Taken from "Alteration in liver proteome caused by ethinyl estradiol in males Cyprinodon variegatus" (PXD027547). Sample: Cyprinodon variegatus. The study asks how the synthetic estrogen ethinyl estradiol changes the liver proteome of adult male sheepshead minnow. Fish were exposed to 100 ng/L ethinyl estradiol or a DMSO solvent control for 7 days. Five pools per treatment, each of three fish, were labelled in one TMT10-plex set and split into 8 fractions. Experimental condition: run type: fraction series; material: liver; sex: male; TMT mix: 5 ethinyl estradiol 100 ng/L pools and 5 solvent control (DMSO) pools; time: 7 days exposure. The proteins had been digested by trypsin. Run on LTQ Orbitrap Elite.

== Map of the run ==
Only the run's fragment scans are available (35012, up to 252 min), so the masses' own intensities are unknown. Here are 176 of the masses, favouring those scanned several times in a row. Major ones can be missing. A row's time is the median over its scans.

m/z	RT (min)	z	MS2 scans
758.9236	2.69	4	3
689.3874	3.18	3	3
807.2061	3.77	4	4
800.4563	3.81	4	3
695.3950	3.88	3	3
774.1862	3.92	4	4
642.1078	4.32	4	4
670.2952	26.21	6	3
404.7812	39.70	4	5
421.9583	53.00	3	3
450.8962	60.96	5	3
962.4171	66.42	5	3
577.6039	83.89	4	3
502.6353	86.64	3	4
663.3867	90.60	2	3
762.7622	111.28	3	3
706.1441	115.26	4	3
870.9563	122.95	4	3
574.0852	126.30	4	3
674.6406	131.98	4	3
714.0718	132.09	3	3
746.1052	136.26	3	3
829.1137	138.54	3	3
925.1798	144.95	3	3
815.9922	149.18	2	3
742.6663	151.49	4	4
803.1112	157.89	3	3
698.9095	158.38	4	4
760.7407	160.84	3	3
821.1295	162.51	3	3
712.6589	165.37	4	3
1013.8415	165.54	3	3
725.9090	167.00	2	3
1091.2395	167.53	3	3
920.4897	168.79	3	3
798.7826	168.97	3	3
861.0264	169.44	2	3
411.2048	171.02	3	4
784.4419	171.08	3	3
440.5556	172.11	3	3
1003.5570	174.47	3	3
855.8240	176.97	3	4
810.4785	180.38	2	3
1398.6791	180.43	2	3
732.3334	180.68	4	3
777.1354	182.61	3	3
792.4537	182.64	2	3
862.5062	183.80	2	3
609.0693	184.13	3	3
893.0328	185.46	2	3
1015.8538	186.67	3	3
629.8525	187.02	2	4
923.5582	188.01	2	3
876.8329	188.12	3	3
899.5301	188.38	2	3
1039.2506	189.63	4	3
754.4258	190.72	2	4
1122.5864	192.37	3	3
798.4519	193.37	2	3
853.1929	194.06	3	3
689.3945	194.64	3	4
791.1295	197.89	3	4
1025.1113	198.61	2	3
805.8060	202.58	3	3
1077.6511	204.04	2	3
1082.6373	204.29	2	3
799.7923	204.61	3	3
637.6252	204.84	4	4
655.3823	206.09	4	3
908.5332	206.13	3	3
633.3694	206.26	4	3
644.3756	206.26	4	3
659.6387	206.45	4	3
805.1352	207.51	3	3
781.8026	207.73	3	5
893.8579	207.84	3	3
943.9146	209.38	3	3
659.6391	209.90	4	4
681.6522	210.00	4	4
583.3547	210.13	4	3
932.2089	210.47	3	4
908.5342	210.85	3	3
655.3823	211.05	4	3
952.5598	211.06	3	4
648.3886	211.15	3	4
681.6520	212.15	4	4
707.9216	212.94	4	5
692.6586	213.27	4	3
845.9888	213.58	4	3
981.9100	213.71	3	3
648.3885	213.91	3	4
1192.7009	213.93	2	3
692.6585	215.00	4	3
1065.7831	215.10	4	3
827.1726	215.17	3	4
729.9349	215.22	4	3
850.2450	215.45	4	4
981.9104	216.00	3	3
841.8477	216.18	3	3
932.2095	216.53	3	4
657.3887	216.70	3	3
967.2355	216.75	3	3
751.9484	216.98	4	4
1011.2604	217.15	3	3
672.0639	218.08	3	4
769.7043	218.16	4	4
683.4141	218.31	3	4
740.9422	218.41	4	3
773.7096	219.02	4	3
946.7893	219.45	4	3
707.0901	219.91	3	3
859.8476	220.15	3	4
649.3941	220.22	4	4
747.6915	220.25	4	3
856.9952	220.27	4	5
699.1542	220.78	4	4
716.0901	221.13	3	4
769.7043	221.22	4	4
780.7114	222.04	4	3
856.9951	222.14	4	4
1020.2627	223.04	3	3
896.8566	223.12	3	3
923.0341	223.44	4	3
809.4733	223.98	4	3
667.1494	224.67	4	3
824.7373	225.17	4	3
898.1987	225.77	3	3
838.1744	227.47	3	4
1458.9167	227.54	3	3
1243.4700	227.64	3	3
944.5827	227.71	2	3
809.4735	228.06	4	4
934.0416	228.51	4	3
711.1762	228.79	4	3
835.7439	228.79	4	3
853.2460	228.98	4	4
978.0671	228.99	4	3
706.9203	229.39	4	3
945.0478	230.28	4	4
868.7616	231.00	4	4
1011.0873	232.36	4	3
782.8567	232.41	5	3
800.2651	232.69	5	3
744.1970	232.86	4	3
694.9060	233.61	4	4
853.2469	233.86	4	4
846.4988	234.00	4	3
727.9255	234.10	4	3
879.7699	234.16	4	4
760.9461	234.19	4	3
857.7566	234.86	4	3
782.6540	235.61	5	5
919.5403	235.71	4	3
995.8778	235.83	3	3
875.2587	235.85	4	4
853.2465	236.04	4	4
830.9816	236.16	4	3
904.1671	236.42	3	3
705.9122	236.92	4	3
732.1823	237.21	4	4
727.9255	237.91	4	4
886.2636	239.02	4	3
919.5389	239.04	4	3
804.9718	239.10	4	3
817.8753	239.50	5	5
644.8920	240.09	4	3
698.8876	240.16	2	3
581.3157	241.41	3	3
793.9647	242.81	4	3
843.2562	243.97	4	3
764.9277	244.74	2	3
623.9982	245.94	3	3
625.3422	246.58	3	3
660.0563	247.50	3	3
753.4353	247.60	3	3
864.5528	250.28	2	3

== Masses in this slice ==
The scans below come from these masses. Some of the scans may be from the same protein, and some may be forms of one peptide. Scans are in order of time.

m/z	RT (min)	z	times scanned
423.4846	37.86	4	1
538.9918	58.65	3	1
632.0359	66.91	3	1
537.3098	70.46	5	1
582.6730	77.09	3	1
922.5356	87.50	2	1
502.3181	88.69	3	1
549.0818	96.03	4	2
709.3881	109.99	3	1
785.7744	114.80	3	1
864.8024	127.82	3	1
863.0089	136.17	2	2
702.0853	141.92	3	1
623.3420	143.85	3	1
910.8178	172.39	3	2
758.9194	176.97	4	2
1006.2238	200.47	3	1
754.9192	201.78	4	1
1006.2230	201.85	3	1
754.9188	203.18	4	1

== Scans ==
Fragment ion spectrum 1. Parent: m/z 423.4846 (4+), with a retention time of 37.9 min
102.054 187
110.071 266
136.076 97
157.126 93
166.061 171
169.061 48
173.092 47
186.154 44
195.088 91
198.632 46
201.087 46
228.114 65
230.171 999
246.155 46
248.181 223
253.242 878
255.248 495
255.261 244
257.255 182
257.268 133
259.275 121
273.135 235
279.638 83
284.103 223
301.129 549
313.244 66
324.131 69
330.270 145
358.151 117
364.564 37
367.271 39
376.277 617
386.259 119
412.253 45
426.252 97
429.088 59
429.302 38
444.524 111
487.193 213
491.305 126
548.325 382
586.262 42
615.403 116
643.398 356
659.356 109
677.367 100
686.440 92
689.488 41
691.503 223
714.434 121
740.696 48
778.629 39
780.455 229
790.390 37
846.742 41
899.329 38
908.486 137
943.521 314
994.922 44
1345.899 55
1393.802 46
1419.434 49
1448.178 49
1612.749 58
What each peak is:
mz,ion
376.277,y1 +K[TMT6plex]
491.305,y2 +D
246.155,y2++
548.325,y3 +G
677.367,y4 +E
301.129,b2 +YH
358.151,b3 +G
487.193,b4 +E
586.262,b5 +V
943.521,b6 +K[TMT6plex]
659.356,y4-H2O
273.135,a2
324.131,internal HGE
643.398,internal GEVK[TMT6plex]
102.054,immonium E
110.071,immonium H
136.076,immonium Y
230.171,intact tag
Potential peptides:
- YHGEVK[TMT6plex]AEGDK[TMT6plex]: 99%
Protein: Glyceraldehyde-3-phosphate dehydrogenase (A0A3Q2G876)

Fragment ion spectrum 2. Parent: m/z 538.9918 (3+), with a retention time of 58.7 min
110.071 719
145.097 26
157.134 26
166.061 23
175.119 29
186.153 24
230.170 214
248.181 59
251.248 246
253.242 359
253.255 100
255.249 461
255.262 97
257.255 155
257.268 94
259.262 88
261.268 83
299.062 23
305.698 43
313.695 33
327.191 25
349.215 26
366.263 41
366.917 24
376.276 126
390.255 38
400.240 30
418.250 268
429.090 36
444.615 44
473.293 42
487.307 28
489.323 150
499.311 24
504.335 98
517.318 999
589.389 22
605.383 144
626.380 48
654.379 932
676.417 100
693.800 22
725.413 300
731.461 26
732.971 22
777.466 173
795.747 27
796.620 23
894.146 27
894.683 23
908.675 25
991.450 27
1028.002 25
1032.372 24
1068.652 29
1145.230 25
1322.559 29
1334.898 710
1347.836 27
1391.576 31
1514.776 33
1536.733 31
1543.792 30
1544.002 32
What each peak is:
mz,ion
376.276,y1 +K[TMT6plex]
504.335,y2 +Q
605.383,y3 +T
676.417,y4 +A
777.466,y5 +T
418.250,b2 +[TMT6plex]-ST
517.318,b3 +V
654.379,b4 +H
725.413,b5 +A
487.307,y2-NH3
400.240,b2-H2O
499.311,b3-H2O
390.255,a2
489.323,a3
626.380,a4
110.071,immonium H
230.170,intact tag
Potential peptides:
- [TMT6plex]-STVHAITATQK[TMT6plex]: 99%
Protein: Glyceraldehyde-3-phosphate dehydrogenase (A0A3Q2G876)

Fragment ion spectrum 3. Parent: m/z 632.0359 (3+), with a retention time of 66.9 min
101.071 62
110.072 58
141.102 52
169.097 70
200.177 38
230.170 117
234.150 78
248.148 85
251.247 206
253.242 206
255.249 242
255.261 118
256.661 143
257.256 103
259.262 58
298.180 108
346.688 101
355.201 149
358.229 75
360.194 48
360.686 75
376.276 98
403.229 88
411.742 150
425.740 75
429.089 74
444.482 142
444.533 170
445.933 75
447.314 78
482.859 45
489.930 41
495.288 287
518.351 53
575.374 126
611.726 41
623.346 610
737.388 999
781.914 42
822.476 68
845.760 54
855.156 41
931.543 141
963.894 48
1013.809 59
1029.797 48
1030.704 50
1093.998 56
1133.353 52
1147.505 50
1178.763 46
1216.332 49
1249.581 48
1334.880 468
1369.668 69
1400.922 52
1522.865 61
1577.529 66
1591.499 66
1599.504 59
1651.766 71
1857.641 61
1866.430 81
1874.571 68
What each peak is:
mz,ion
376.276,y1 +K[TMT6plex]
447.314,y2 +A
518.351,y3 +A
575.374,y4 +G
931.543,y8
358.229,b2 +[TMT6plex]-GA
495.288,b3 +H
248.148,b3++
623.346,b4 +Q
737.388,b5 +N
425.740,b6++ +I
360.194,b5-H2O++
360.686,b5-NH3++
101.071,immonium Q
110.072,immonium H
230.170,intact tag
Potential peptides:
- [TMT6plex]-GAHQNIIPASTGAAK[TMT6plex]: 99%
Protein: a variant or close relative of Glyceraldehyde-3-phosphate dehydrogenase (A0A3Q2G876)

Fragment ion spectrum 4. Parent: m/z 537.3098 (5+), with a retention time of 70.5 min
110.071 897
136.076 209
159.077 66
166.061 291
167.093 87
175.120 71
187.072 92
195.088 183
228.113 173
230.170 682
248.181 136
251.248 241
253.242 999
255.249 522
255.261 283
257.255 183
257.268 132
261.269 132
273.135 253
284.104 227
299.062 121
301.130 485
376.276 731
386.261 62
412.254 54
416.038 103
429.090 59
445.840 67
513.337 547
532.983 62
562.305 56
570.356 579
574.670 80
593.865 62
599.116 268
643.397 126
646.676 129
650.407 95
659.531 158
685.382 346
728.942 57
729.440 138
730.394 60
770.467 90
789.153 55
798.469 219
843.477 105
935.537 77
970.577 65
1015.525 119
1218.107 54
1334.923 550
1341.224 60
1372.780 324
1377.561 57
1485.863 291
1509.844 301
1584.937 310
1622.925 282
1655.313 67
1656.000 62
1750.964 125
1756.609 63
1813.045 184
What each peak is:
mz,ion
376.276,y1 +K[TMT6plex]
513.337,y2 +H
570.356,y3 +G
685.382,y4 +D
798.469,y5 +I
770.467,y10++
301.130,b2 +YH
273.135,a2
643.397,internal GEVK[TMT6plex]
110.071,immonium H
136.076,immonium Y
230.170,intact tag
Potential peptides:
- YHGEVK[TMT6plex]AEGDK[TMT6plex]LVIDGHK[TMT6plex]: 90%
Protein: Glyceraldehyde-3-phosphate dehydrogenase (A0A3Q2G876)

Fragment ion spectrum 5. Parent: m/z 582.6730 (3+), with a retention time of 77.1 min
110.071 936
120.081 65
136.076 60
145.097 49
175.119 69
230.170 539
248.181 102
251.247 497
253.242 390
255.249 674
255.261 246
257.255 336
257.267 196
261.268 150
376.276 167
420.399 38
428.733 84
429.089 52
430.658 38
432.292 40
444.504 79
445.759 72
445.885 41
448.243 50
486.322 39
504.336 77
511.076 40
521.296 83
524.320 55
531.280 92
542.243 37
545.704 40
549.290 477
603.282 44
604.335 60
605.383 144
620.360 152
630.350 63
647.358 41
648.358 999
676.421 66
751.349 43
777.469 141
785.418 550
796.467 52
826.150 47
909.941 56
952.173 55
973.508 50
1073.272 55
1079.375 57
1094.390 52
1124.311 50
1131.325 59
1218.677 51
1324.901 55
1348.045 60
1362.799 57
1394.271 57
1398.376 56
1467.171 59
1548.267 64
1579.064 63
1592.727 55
Against scan 2, the neutral mass is about 131.04 Da heavier. Shared peaks include scan 2's y1, y2, y3, y4 and y5. Moved by the same mass: that scan's b2 to 549.290 (b3 here), b3 to 648.358 (b4 here), b4 to 785.418 (b5 here).
What each peak is:
mz,ion
376.276,y1 +K[TMT6plex]
504.336,y2 +Q
605.383,y3 +T
676.421,y4 +A
777.469,y5 +T
448.243,b2 +[TMT6plex]-MS
549.290,b3 +T
648.358,b4 +V
785.418,b5 +H
428.733,b6++ +A
486.322,y2-H2O
531.280,b3-H2O
630.350,b4-H2O
521.296,a3
620.360,a4
110.071,immonium H
230.170,intact tag
Potential peptides:
- [TMT6plex]-MSTVHAITATQK[TMT6plex]: 99%
Protein: Glyceraldehyde-3-phosphate dehydrogenase (A0A3Q2G876)

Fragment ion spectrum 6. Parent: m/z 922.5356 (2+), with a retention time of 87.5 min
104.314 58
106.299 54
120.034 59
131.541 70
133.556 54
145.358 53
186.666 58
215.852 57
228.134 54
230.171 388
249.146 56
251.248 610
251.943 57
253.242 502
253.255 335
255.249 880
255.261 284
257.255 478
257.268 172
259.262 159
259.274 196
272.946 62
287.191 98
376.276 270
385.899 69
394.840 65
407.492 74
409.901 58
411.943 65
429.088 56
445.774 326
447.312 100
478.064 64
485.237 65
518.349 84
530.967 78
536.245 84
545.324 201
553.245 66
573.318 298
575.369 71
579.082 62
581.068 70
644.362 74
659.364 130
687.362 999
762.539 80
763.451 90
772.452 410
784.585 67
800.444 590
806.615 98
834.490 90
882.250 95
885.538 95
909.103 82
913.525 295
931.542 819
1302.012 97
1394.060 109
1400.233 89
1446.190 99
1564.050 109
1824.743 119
What each peak is:
mz,ion
376.276,y1 +K[TMT6plex]
447.312,y2 +A
518.349,y3 +A
575.369,y4 +G
763.451,y6 +ST
834.490,y7 +A
931.542,y8 +P
287.191,b1 +[TMT6plex]-G
573.318,b4 +ASQ
687.362,b5 +N
800.444,b6 +I
913.525,b7 +I
545.324,a4
659.364,a5
772.452,a6
885.538,a7
485.237,internal PASTGA
230.171,intact tag
Potential peptides:
- [TMT6plex]-GASQNIIPASTGAAK[TMT6plex]: 99%
Protein: Glyceraldehyde-3-phosphate dehydrogenase (A0A3Q2G876)

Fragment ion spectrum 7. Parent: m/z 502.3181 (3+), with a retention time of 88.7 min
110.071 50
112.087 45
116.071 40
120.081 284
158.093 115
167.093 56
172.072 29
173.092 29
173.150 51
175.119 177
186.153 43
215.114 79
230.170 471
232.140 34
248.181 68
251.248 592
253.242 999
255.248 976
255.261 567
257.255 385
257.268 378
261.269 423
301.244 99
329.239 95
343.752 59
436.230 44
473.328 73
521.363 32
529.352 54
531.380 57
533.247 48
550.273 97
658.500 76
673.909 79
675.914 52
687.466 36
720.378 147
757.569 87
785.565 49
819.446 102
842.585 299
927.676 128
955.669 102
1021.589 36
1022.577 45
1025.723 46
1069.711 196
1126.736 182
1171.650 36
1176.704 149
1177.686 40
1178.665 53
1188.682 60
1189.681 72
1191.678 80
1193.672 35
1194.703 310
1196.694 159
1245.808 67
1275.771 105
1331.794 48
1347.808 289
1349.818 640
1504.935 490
What each peak is:
mz,ion
175.119,y1 +R
232.140,y2 +G
436.230,y4 +GF
550.273,y5 +N
720.378,y7 +GI
819.446,y8 +V
1176.704,y9 +K[TMT6plex]
329.239,b1 +[TMT6plex]-V
343.752,b2++ +K[TMT6plex]
785.565,b3 +V
842.585,b4 +G
955.669,b5 +I
1069.711,b6 +N
1126.736,b7 +G
158.093,y1-NH3
215.114,y2-NH3
533.247,y5-NH3
301.244,a1
658.500,a2
757.569,a3
927.676,a5
1504.935,parent
112.087,immonium R-NH3
120.081,immonium F
230.170,intact tag
Potential peptides:
- [TMT6plex]-VK[TMT6plex]VGINGFGR: 99%
Protein: Glyceraldehyde-3-phosphate dehydrogenase (A0A3Q2G876)

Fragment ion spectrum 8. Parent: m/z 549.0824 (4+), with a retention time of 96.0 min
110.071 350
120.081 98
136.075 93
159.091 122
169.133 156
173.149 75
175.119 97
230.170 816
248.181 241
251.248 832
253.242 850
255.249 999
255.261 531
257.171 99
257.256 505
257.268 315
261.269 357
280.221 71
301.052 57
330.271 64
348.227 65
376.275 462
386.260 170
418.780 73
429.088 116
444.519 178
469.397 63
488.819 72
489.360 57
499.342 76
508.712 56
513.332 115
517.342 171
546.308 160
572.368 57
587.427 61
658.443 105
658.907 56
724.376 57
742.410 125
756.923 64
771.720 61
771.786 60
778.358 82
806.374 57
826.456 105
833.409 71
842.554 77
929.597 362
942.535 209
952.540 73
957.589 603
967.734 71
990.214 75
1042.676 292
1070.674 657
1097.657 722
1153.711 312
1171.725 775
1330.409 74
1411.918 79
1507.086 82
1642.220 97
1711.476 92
What each peak is:
mz,ion
376.275,y1 +K[TMT6plex]
513.332,y2 +H
257.171,y2++
826.456,y5 +PDT
587.427,b1 +[TMT6plex]-K[TMT6plex]
386.260,b3++ +PS
957.589,b4 +W
1070.674,b5 +L
1171.725,b6 +T
1153.711,b6-H2O
929.597,a4
1042.676,a5
110.071,immonium H
159.091,immonium W
230.170,intact tag
Potential peptides:
- [TMT6plex]-K[TMT6plex]PSWLTPVPDTHK[TMT6plex]: 99%
Protein: Proteasome activator subunit 4a (A0A3Q2CMG1)

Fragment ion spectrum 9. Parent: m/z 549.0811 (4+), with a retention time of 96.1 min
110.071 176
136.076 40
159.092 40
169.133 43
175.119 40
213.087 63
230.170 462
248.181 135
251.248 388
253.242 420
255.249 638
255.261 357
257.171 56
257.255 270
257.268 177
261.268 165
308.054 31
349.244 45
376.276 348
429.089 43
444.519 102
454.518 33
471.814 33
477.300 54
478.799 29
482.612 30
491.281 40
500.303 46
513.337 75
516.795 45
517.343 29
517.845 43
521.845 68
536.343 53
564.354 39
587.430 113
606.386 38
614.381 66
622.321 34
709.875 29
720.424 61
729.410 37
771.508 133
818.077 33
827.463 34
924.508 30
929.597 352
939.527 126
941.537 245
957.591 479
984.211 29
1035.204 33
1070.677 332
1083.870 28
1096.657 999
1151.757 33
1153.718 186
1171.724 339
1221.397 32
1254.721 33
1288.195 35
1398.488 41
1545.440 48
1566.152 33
The same precursor as scan 8 and at about the same time. Recurring here: that scan's b1, b4, b5, b6, y1, y2 and y2++.
What each peak is:
mz,ion
376.276,y1 +K[TMT6plex]
513.337,y2 +H
257.171,y2++
614.381,y3 +T
729.410,y4 +D
587.430,b1 +[TMT6plex]-K[TMT6plex]
771.508,b3 +PS
957.591,b4 +W
1070.677,b5 +L
1171.724,b6 +T
1153.718,b6-H2O
929.597,a4
110.071,immonium H
159.092,immonium W
230.170,intact tag
Potential peptides:
- [TMT6plex]-K[TMT6plex]PSWLTPVPDTHK[TMT6plex]: 99%
Protein: Proteasome activator subunit 4a (A0A3Q2CMG1)

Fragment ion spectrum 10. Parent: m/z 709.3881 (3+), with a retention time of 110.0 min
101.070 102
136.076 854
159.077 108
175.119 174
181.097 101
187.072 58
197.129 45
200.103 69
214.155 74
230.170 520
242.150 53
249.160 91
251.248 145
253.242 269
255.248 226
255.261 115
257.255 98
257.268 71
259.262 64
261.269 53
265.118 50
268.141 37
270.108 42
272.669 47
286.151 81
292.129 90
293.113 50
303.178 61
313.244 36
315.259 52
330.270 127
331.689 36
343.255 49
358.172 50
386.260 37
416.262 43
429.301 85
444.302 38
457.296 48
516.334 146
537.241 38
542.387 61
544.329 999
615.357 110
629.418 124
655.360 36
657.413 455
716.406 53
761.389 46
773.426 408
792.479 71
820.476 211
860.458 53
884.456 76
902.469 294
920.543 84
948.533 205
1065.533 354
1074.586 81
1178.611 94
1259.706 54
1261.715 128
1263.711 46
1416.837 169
What each peak is:
mz,ion
175.119,y1 +R
303.178,y2 +Q
416.262,y3 +I
615.357,y5 +AQ
716.406,y6 +T
773.426,y7 +G
902.469,y8 +E
1065.533,y9 +Y
1178.611,y10 +I
187.072,b2 +DA
544.329,b3 +K[TMT6plex]
272.669,b3++
657.413,b4 +I
820.476,b5 +Y
948.533,b6 +Q
286.151,y2-NH3
884.456,y8-H2O
159.077,a2
516.334,a3
629.418,a4
792.479,a5
920.543,a6
200.103,internal AQ
214.155,internal QI-CO
242.150,internal QI
265.118,internal YE-CO
292.129,internal YQ
293.113,internal YE
358.172,internal GTAQ
429.301,internal AK[TMT6plex]
542.387,internal AK[TMT6plex]I
101.070,immonium Q
136.076,immonium Y
230.170,intact tag
Potential peptides:
- DAK[TMT6plex]IYQIYEGTAQIQR: 95%
Protein: Acyl-CoA dehydrogenase medium chain (A0A3Q2EBZ6)

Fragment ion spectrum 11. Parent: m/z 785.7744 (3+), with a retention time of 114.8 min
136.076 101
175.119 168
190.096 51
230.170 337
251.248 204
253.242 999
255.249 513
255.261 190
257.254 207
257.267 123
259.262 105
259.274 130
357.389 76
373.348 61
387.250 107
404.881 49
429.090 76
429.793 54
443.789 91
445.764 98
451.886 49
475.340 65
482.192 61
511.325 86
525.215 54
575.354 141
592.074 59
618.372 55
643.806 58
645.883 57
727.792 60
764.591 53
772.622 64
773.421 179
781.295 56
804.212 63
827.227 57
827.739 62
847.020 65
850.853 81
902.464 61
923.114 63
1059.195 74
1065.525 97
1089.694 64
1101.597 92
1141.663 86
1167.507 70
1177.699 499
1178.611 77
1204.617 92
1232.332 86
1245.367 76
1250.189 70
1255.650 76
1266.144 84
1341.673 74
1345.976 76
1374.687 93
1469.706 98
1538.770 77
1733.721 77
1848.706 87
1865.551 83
Compared with scan 10, this peptide measures about 229.16 Da heavier. Recurring here: scan 10's y1, y7, y8, y9 and y10. Shifted by that mass, divided by the ion's charge: scan 10's b3++ to 387.250, b6 to 1177.699.
What each peak is:
mz,ion
175.119,y1 +R
773.421,y7
902.464,y8 +E
1065.525,y9 +Y
1178.611,y10 +I
387.250,b3++ +[TMT6plex]-DAK[TMT6plex]
443.789,b4++ +I
1177.699,b6 +YQ
136.076,immonium Y
230.170,intact tag
Potential peptides:
- [TMT6plex]-DAK[TMT6plex]IYQIYEGTAQIQR: 90%
Protein: Acyl-CoA dehydrogenase medium chain (A0A3Q2EBZ6)

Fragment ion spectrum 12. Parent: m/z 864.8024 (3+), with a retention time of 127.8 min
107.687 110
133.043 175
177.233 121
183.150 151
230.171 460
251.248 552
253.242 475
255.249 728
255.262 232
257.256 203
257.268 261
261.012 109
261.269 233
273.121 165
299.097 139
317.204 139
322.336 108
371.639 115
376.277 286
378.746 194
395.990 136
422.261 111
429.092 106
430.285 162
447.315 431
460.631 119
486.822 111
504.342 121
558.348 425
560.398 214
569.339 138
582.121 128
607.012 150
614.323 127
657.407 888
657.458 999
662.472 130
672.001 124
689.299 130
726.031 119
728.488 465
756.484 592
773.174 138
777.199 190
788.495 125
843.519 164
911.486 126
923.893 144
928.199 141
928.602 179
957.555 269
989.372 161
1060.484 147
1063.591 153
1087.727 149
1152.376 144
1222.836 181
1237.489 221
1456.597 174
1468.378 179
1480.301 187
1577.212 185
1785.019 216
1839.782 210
What each peak is:
mz,ion
376.277,y1 +K[TMT6plex]
447.315,y2 +A
560.398,y3 +L
657.458,y4 +P
728.488,y5 +A
317.204,b1 +[TMT6plex]-S
430.285,b2 +L
558.348,b3 +Q
657.407,b4 +V
756.484,b5 +V
843.519,b6 +S
957.555,b7 +N
273.121,internal SNA
133.043,immonium C(cam)
230.171,intact tag
Potential peptides:
- [TMT6plex]-SLQVVSNASC[Carbamidomethyl]TTNC[Carbamidomethyl]LAPLAK[TMT6plex]: 99%
Protein: Glyceraldehyde-3-phosphate dehydrogenase (A0A3Q2G876)

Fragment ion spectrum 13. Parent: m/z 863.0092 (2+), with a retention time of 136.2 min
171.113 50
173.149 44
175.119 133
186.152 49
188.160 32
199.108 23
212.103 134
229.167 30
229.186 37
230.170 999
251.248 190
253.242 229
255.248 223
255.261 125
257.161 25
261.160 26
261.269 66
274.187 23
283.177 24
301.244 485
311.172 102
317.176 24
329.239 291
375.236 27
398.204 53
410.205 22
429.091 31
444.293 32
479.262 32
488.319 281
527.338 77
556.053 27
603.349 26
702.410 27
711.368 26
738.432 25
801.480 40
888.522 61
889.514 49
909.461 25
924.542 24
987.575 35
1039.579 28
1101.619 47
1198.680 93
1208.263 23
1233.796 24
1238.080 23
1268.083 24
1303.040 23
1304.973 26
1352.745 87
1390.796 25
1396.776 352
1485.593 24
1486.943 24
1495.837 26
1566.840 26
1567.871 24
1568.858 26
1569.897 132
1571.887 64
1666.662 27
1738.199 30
What each peak is:
mz,ion
175.119,y1 +R
274.187,y2 +V
375.236,y3 +T
488.319,y4 +L
603.349,y5 +D
702.410,y6 +V
801.480,y7 +V
888.522,y8 +S
987.575,y9 +V
1101.619,y10 +N
1198.680,y11 +P
1396.776,y13 +PT
329.239,b1 +[TMT6plex]-V
527.338,b3 +PT
738.432,b5 +PN
924.542,b7 +VS
257.161,y2-NH3
301.244,a1
311.172,internal PNV
398.204,internal PNVS
410.205,internal PTPN
230.170,intact tag
Potential peptides:
- [TMT6plex]-VPTPNVSVVDLTVR: 99%
Protein: Glyceraldehyde-3-phosphate dehydrogenase (A0A3Q2G876)

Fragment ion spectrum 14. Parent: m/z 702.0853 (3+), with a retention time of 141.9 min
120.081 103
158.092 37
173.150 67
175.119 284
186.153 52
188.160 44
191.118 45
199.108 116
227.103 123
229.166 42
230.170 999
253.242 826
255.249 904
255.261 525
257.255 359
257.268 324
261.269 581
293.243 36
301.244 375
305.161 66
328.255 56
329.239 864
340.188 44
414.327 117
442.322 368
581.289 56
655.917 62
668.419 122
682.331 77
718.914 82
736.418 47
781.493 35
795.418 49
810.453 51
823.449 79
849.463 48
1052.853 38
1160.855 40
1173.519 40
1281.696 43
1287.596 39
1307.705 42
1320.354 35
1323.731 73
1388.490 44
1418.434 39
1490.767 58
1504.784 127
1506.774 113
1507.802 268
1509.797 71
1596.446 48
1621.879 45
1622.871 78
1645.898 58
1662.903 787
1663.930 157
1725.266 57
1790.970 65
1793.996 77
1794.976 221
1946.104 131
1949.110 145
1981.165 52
What each peak is:
mz,ion
175.119,y1 +R
581.289,y5
682.331,y6 +T
795.418,y7 +L
1323.731,y10 +NGK[TMT6plex]
718.914,y11++ +L
1662.903,y13 +PE
329.239,b1 +[TMT6plex]-V
442.322,b2 +I
668.419,b4 +PE
781.493,b5 +L
158.092,y1-NH3
305.161,y2-NH3
1645.898,y13-NH3
823.449,y13-NH3++
301.244,a1
414.327,a2
340.188,internal IPE
120.081,immonium F
230.170,intact tag
Potential peptides:
- [TMT6plex]-VIPELNGK[TMT6plex]LTGMAFR: 99%
Protein: Glyceraldehyde-3-phosphate dehydrogenase (A0A3Q2G876)

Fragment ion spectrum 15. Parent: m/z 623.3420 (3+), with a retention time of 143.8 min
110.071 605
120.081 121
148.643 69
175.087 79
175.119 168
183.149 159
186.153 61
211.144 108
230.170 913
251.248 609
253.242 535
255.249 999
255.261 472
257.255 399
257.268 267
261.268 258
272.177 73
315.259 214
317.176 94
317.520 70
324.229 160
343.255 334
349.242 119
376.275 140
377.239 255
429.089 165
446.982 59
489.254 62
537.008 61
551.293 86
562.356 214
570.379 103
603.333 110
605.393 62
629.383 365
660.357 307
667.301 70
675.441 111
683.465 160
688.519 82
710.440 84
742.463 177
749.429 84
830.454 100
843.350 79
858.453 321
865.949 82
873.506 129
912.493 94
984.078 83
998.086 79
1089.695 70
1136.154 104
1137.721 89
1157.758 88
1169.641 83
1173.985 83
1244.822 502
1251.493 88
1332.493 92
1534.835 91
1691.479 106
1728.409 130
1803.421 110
What each peak is:
mz,ion
175.119,y1 +R
629.383,y5
742.463,y6 +L
873.506,y7 +M
377.239,b1 +[TMT6plex]-F
603.333,b3 +PE
660.357,b4 +G
858.453,b6 +PT
489.254,b7-H2O++
349.242,a1
324.229,internal LPL
110.071,immonium H
120.081,immonium F
230.170,intact tag
Potential peptides:
- [TMT6plex]-FPEGPTHMLPLLMR: 95%
Protein: Proteasome activator subunit 4a (A0A3Q2CMG1)

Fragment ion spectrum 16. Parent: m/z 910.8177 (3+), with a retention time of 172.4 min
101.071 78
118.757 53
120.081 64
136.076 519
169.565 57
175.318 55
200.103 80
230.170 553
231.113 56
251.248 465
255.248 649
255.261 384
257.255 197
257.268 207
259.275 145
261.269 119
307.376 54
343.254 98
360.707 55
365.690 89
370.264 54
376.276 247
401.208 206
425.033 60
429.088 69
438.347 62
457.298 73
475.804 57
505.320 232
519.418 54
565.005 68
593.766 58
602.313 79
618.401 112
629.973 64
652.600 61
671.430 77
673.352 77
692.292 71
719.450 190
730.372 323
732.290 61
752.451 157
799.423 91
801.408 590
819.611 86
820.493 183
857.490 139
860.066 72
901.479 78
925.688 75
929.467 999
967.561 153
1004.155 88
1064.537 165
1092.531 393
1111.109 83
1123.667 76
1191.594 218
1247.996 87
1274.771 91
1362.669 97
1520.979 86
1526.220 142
What each peak is:
mz,ion
376.276,y1 +K[TMT6plex]
505.320,y2 +E
618.401,y3 +I
719.450,y4 +T
820.493,y5 +T
967.561,y6 +F
602.313,b3 +[TMT6plex]-WGE
673.352,b4 +A
730.372,b5 +G
801.408,b6 +A
929.467,b7 +Q
1092.531,b8 +Y
1191.594,b9 +V
1064.537,a8
200.103,internal AQ
101.071,immonium Q
120.081,immonium F
136.076,immonium Y
230.170,intact tag
Potential peptides:
- [TMT6plex]-WGEAGAQYVVESTGVFTTIEK[TMT6plex]: 99%
Protein: Glyceraldehyde-3-phosphate dehydrogenase (A0A3Q2G876)

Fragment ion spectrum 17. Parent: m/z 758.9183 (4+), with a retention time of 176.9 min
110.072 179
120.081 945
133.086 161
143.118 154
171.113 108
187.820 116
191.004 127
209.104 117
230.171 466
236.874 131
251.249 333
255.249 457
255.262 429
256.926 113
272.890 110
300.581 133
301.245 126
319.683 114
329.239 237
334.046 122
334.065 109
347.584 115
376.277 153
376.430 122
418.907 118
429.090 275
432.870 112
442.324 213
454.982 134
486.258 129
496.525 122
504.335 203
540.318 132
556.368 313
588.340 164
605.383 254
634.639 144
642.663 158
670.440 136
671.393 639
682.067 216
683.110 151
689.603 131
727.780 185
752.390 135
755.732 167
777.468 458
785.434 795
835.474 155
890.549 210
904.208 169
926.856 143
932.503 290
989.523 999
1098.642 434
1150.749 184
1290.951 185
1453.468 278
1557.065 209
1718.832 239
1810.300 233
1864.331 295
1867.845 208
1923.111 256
Relative to scan 5, the neutral mass is about 1286.65 Da heavier. Shared peaks include scan 5's y1, y2, y3 and y5.
What each peak is:
mz,ion
376.277,y1 +K[TMT6plex]
504.335,y2 +Q
605.383,y3 +T
777.468,y5 +TA
890.549,y6 +I
1098.642,y8 +HA
329.239,b1 +[TMT6plex]-V
442.324,b2 +I
556.368,b3 +N
671.393,b4 +D
785.434,b5 +N
932.503,b6 +F
989.523,b7 +G
301.245,a1
143.118,internal GI-CO
171.113,internal GI
209.104,internal HA
110.072,immonium H
120.081,immonium F
230.171,intact tag
Potential peptides:
- [TMT6plex]-VINDNFGIVEGLM[Oxidation]STVHAITATQK[TMT6plex]: 99%
Protein: Glyceraldehyde-3-phosphate dehydrogenase (A0A3Q2G876)

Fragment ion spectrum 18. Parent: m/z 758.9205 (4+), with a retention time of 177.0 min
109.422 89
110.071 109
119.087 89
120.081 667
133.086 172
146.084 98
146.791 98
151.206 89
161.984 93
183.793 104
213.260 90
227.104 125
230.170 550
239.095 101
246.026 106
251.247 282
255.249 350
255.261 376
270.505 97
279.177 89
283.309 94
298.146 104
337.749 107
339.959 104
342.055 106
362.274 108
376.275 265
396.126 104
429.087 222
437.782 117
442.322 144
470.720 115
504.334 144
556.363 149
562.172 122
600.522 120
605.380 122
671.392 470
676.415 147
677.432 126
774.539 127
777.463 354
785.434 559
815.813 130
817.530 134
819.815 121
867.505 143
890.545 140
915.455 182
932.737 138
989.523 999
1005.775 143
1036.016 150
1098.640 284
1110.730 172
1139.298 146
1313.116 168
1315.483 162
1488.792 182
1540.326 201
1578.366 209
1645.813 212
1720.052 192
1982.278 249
The same precursor as scan 17 and at about the same time. Recurring here: that scan's b5, b7, y1, y2, y3, y5, y6 and y8.
What each peak is:
mz,ion
376.275,y1 +K[TMT6plex]
504.334,y2 +Q
605.380,y3 +T
676.415,y4 +A
777.463,y5 +T
890.545,y6 +I
1098.640,y8 +HA
442.322,b2 +[TMT6plex]-VI
556.363,b3 +N
671.392,b4 +D
785.434,b5 +N
989.523,b7 +FG
110.071,immonium H
120.081,immonium F
230.170,intact tag
Potential peptides:
- [TMT6plex]-VINDNFGIVEGLM[Oxidation]STVHAITATQK[TMT6plex]: 99%
Protein: Glyceraldehyde-3-phosphate dehydrogenase (A0A3Q2G876)

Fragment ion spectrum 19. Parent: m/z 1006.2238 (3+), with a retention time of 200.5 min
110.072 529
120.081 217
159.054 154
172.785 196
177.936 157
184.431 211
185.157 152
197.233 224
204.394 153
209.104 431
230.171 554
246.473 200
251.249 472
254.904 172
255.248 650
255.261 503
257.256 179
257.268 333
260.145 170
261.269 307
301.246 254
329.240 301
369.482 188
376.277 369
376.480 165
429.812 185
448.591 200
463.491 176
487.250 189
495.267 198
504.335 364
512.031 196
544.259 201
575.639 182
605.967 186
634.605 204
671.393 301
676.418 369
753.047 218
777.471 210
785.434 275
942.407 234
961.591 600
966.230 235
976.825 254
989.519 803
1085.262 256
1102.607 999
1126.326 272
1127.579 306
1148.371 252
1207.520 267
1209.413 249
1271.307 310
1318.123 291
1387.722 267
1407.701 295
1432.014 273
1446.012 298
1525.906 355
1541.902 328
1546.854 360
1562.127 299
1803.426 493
Against scan 17, this peptide measures about 15.99 Da lighter. Recurring here: that scan's b1, b4, b5, b7, y1, y2 and y5.
What each peak is:
mz,ion
376.277,y1 +K[TMT6plex]
504.335,y2 +Q
676.418,y4 +AT
777.471,y5 +T
961.591,y7 +AI
329.240,b1 +[TMT6plex]-V
671.393,b4 +IND
785.434,b5 +N
989.519,b7 +FG
1102.607,b8 +I
1387.722,b11 +VEG
301.246,a1
110.072,immonium H
120.081,immonium F
230.171,intact tag
Potential peptides:
- [TMT6plex]-VINDNFGIVEGLMSTVHAITATQK[TMT6plex]: 90%
Protein: Glyceraldehyde-3-phosphate dehydrogenase (A0A3Q2G876)

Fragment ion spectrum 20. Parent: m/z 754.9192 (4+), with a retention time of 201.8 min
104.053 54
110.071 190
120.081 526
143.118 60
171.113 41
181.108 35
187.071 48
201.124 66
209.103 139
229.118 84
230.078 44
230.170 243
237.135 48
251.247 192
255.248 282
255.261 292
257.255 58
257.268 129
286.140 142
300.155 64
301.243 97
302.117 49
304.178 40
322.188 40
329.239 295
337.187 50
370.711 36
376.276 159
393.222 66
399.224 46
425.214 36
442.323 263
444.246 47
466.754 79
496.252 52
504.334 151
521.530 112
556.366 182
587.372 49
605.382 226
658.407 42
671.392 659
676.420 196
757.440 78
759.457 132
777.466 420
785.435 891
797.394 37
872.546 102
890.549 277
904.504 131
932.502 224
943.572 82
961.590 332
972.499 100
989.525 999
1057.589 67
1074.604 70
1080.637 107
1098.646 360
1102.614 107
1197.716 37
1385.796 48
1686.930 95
The same neutral mass as scan 19, in a different charge state. The peaks in common include that scan's b5, b7, b8, y1, y2, y4, y5 and y7.
What each peak is:
mz,ion
376.276,y1 +K[TMT6plex]
504.334,y2 +Q
605.382,y3 +T
676.420,y4 +A
777.466,y5 +T
890.549,y6 +I
961.590,y7 +A
1098.646,y8 +H
1197.716,y9 +V
1385.796,y11 +ST
1686.930,y14 +GLM
329.239,b1 +[TMT6plex]-V
442.323,b2 +I
556.366,b3 +N
671.392,b4 +D
785.435,b5 +N
932.502,b6 +F
989.525,b7 +G
1102.614,b8 +I
587.372,y3-H2O
658.407,y4-H2O
759.457,y5-H2O
872.546,y6-H2O
943.572,y7-H2O
1080.637,y8-H2O
972.499,b7-NH3
301.243,a1
757.440,a5
904.504,a6
143.118,internal GI-CO
171.113,internal GI
181.108,internal HA-CO
187.071,internal EG
201.124,internal TV
209.103,internal HA
229.118,internal VE
230.078,internal ND
237.135,internal VH
286.140,internal VEG
300.155,internal EGL
322.188,internal HAI
399.224,internal GIVE
425.214,internal STVH
104.053,immonium M
110.071,immonium H
120.081,immonium F
230.170,intact tag
Potential peptides:
- [TMT6plex]-VINDNFGIVEGLMSTVHAITATQK[TMT6plex]: 99%
Protein: Glyceraldehyde-3-phosphate dehydrogenase (A0A3Q2G876)

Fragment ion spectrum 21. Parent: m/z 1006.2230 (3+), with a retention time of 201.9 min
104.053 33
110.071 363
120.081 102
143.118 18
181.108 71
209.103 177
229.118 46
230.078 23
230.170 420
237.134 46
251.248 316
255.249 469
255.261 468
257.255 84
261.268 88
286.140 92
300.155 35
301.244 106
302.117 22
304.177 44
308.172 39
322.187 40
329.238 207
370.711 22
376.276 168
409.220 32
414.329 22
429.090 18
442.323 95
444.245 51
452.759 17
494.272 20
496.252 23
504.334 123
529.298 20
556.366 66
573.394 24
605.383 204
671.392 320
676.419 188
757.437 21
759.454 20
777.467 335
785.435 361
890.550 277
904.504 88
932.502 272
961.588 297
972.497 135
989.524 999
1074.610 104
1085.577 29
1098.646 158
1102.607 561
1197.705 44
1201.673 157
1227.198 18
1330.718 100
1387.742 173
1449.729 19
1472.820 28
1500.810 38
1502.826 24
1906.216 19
The same neutral mass as scan 20, in a different charge state and at about the same time. The peaks in common include scan 20's y2, y3, y4, y5, y6, y7, y8 and y9.
What each peak is:
mz,ion
376.276,y1 +K[TMT6plex]
504.334,y2 +Q
605.383,y3 +T
676.419,y4 +A
777.467,y5 +T
890.550,y6 +I
961.588,y7 +A
1098.646,y8 +H
1197.705,y9 +V
329.238,b1 +[TMT6plex]-V
442.323,b2 +I
556.366,b3 +N
671.392,b4 +D
785.435,b5 +N
932.502,b6 +F
989.524,b7 +G
1102.607,b8 +I
1201.673,b9 +V
1330.718,b10 +E
1387.742,b11 +G
759.454,y5-H2O
972.497,b7-NH3
1085.577,b8-NH3
301.244,a1
414.329,a2
757.437,a5
904.504,a6
1074.610,a8
181.108,internal HA-CO
209.103,internal HA
229.118,internal VE
230.078,internal ND
237.134,internal VH
286.140,internal VEG
300.155,internal EGL
308.172,internal VHA
322.187,internal HAI
409.220,internal TVHA
104.053,immonium M
110.071,immonium H
120.081,immonium F
230.170,intact tag
Potential peptides:
- [TMT6plex]-VINDNFGIVEGLMSTVHAITATQK[TMT6plex]: 99%
Protein: Glyceraldehyde-3-phosphate dehydrogenase (A0A3Q2G876)

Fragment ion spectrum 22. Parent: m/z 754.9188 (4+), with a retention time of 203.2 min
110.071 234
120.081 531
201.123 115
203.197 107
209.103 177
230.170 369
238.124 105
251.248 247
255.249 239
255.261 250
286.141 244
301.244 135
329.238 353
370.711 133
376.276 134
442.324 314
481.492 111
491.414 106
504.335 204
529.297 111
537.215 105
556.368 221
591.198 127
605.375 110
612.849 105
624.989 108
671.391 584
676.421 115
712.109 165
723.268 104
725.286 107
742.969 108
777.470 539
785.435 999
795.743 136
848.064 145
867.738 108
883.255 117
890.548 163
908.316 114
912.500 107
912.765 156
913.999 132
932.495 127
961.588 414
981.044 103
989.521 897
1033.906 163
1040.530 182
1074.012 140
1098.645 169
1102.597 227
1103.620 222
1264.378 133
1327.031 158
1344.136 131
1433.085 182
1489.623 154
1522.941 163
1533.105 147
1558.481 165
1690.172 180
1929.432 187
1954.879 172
The same neutral mass as scan 21, at another charge. Shared peaks include scan 21's y1, y2, y3, y4, y5, y6, y7 and y8.
What each peak is:
mz,ion
376.276,y1 +K[TMT6plex]
504.335,y2 +Q
605.375,y3 +T
676.421,y4 +A
777.470,y5 +T
890.548,y6 +I
961.588,y7 +A
1098.645,y8 +H
329.238,b1 +[TMT6plex]-V
442.324,b2 +I
556.368,b3 +N
671.391,b4 +D
785.435,b5 +N
932.495,b6 +F
989.521,b7 +G
1102.597,b8 +I
301.244,a1
201.123,internal TV
209.103,internal HA
286.141,internal VEG
110.071,immonium H
120.081,immonium F
230.170,intact tag
Potential peptides:
- [TMT6plex]-VINDNFGIVEGLMSTVHAITATQK[TMT6plex]: 99%
Protein: Glyceraldehyde-3-phosphate dehydrogenase (A0A3Q2G876)

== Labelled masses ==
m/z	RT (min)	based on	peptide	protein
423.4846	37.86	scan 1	YHGEVK[TMT6plex]AEGDK[TMT6plex]	Glyceraldehyde-3-phosphate dehydrogenase (A0A3Q2G876)
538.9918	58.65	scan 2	[TMT6plex]-STVHAITATQK[TMT6plex]	Glyceraldehyde-3-phosphate dehydrogenase (A0A3Q2G876)
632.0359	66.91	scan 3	[TMT6plex]-GAHQNIIPASTGAAK[TMT6plex]	a variant or close relative of Glyceraldehyde-3-phosphate dehydrogenase (A0A3Q2G876)
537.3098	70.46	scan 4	YHGEVK[TMT6plex]AEGDK[TMT6plex]LVIDGHK[TMT6plex]	Glyceraldehyde-3-phosphate dehydrogenase (A0A3Q2G876)
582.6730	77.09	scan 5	[TMT6plex]-MSTVHAITATQK[TMT6plex]	Glyceraldehyde-3-phosphate dehydrogenase (A0A3Q2G876)
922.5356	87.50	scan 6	[TMT6plex]-GASQNIIPASTGAAK[TMT6plex]	Glyceraldehyde-3-phosphate dehydrogenase (A0A3Q2G876)
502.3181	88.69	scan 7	[TMT6plex]-VK[TMT6plex]VGINGFGR	Glyceraldehyde-3-phosphate dehydrogenase (A0A3Q2G876)
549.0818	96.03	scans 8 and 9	[TMT6plex]-K[TMT6plex]PSWLTPVPDTHK[TMT6plex]	Proteasome activator subunit 4a (A0A3Q2CMG1)
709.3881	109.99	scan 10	DAK[TMT6plex]IYQIYEGTAQIQR	Acyl-CoA dehydrogenase medium chain (A0A3Q2EBZ6)
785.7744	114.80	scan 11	[TMT6plex]-DAK[TMT6plex]IYQIYEGTAQIQR	Acyl-CoA dehydrogenase medium chain (A0A3Q2EBZ6)
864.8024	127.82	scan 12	[TMT6plex]-SLQVVSNASC[Carbamidomethyl]TTNC[Carbamidomethyl]LAPLAK[TMT6plex]	Glyceraldehyde-3-phosphate dehydrogenase (A0A3Q2G876)
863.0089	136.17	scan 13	[TMT6plex]-VPTPNVSVVDLTVR	Glyceraldehyde-3-phosphate dehydrogenase (A0A3Q2G876)
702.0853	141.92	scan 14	[TMT6plex]-VIPELNGK[TMT6plex]LTGMAFR	Glyceraldehyde-3-phosphate dehydrogenase (A0A3Q2G876)
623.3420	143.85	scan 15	[TMT6plex]-FPEGPTHMLPLLMR	Proteasome activator subunit 4a (A0A3Q2CMG1)
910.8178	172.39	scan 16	[TMT6plex]-WGEAGAQYVVESTGVFTTIEK[TMT6plex]	Glyceraldehyde-3-phosphate dehydrogenase (A0A3Q2G876)
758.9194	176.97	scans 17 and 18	[TMT6plex]-VINDNFGIVEGLM[Oxidation]STVHAITATQK[TMT6plex]	Glyceraldehyde-3-phosphate dehydrogenase (A0A3Q2G876)
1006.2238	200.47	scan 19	[TMT6plex]-VINDNFGIVEGLMSTVHAITATQK[TMT6plex]	Glyceraldehyde-3-phosphate dehydrogenase (A0A3Q2G876)
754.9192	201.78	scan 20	[TMT6plex]-VINDNFGIVEGLMSTVHAITATQK[TMT6plex]	Glyceraldehyde-3-phosphate dehydrogenase (A0A3Q2G876)
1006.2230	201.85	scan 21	[TMT6plex]-VINDNFGIVEGLMSTVHAITATQK[TMT6plex]	Glyceraldehyde-3-phosphate dehydrogenase (A0A3Q2G876)
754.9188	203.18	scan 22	[TMT6plex]-VINDNFGIVEGLMSTVHAITATQK[TMT6plex]	Glyceraldehyde-3-phosphate dehydrogenase (A0A3Q2G876)

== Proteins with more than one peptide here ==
- Scans 1, 2, 3, 4, 5, 6, 7, 12, 13, 14, 16, 17, 18, 19, 20, 21 and 22: 12 peptides of Glyceraldehyde-3-phosphate dehydrogenase (A0A3Q2G876) or of its close relatives.
- Scans 8, 9 and 15: 2 peptides of Proteasome activator subunit 4a (A0A3Q2CMG1). These scans cover residues 360-372 and 459-472 of its 1829 residues.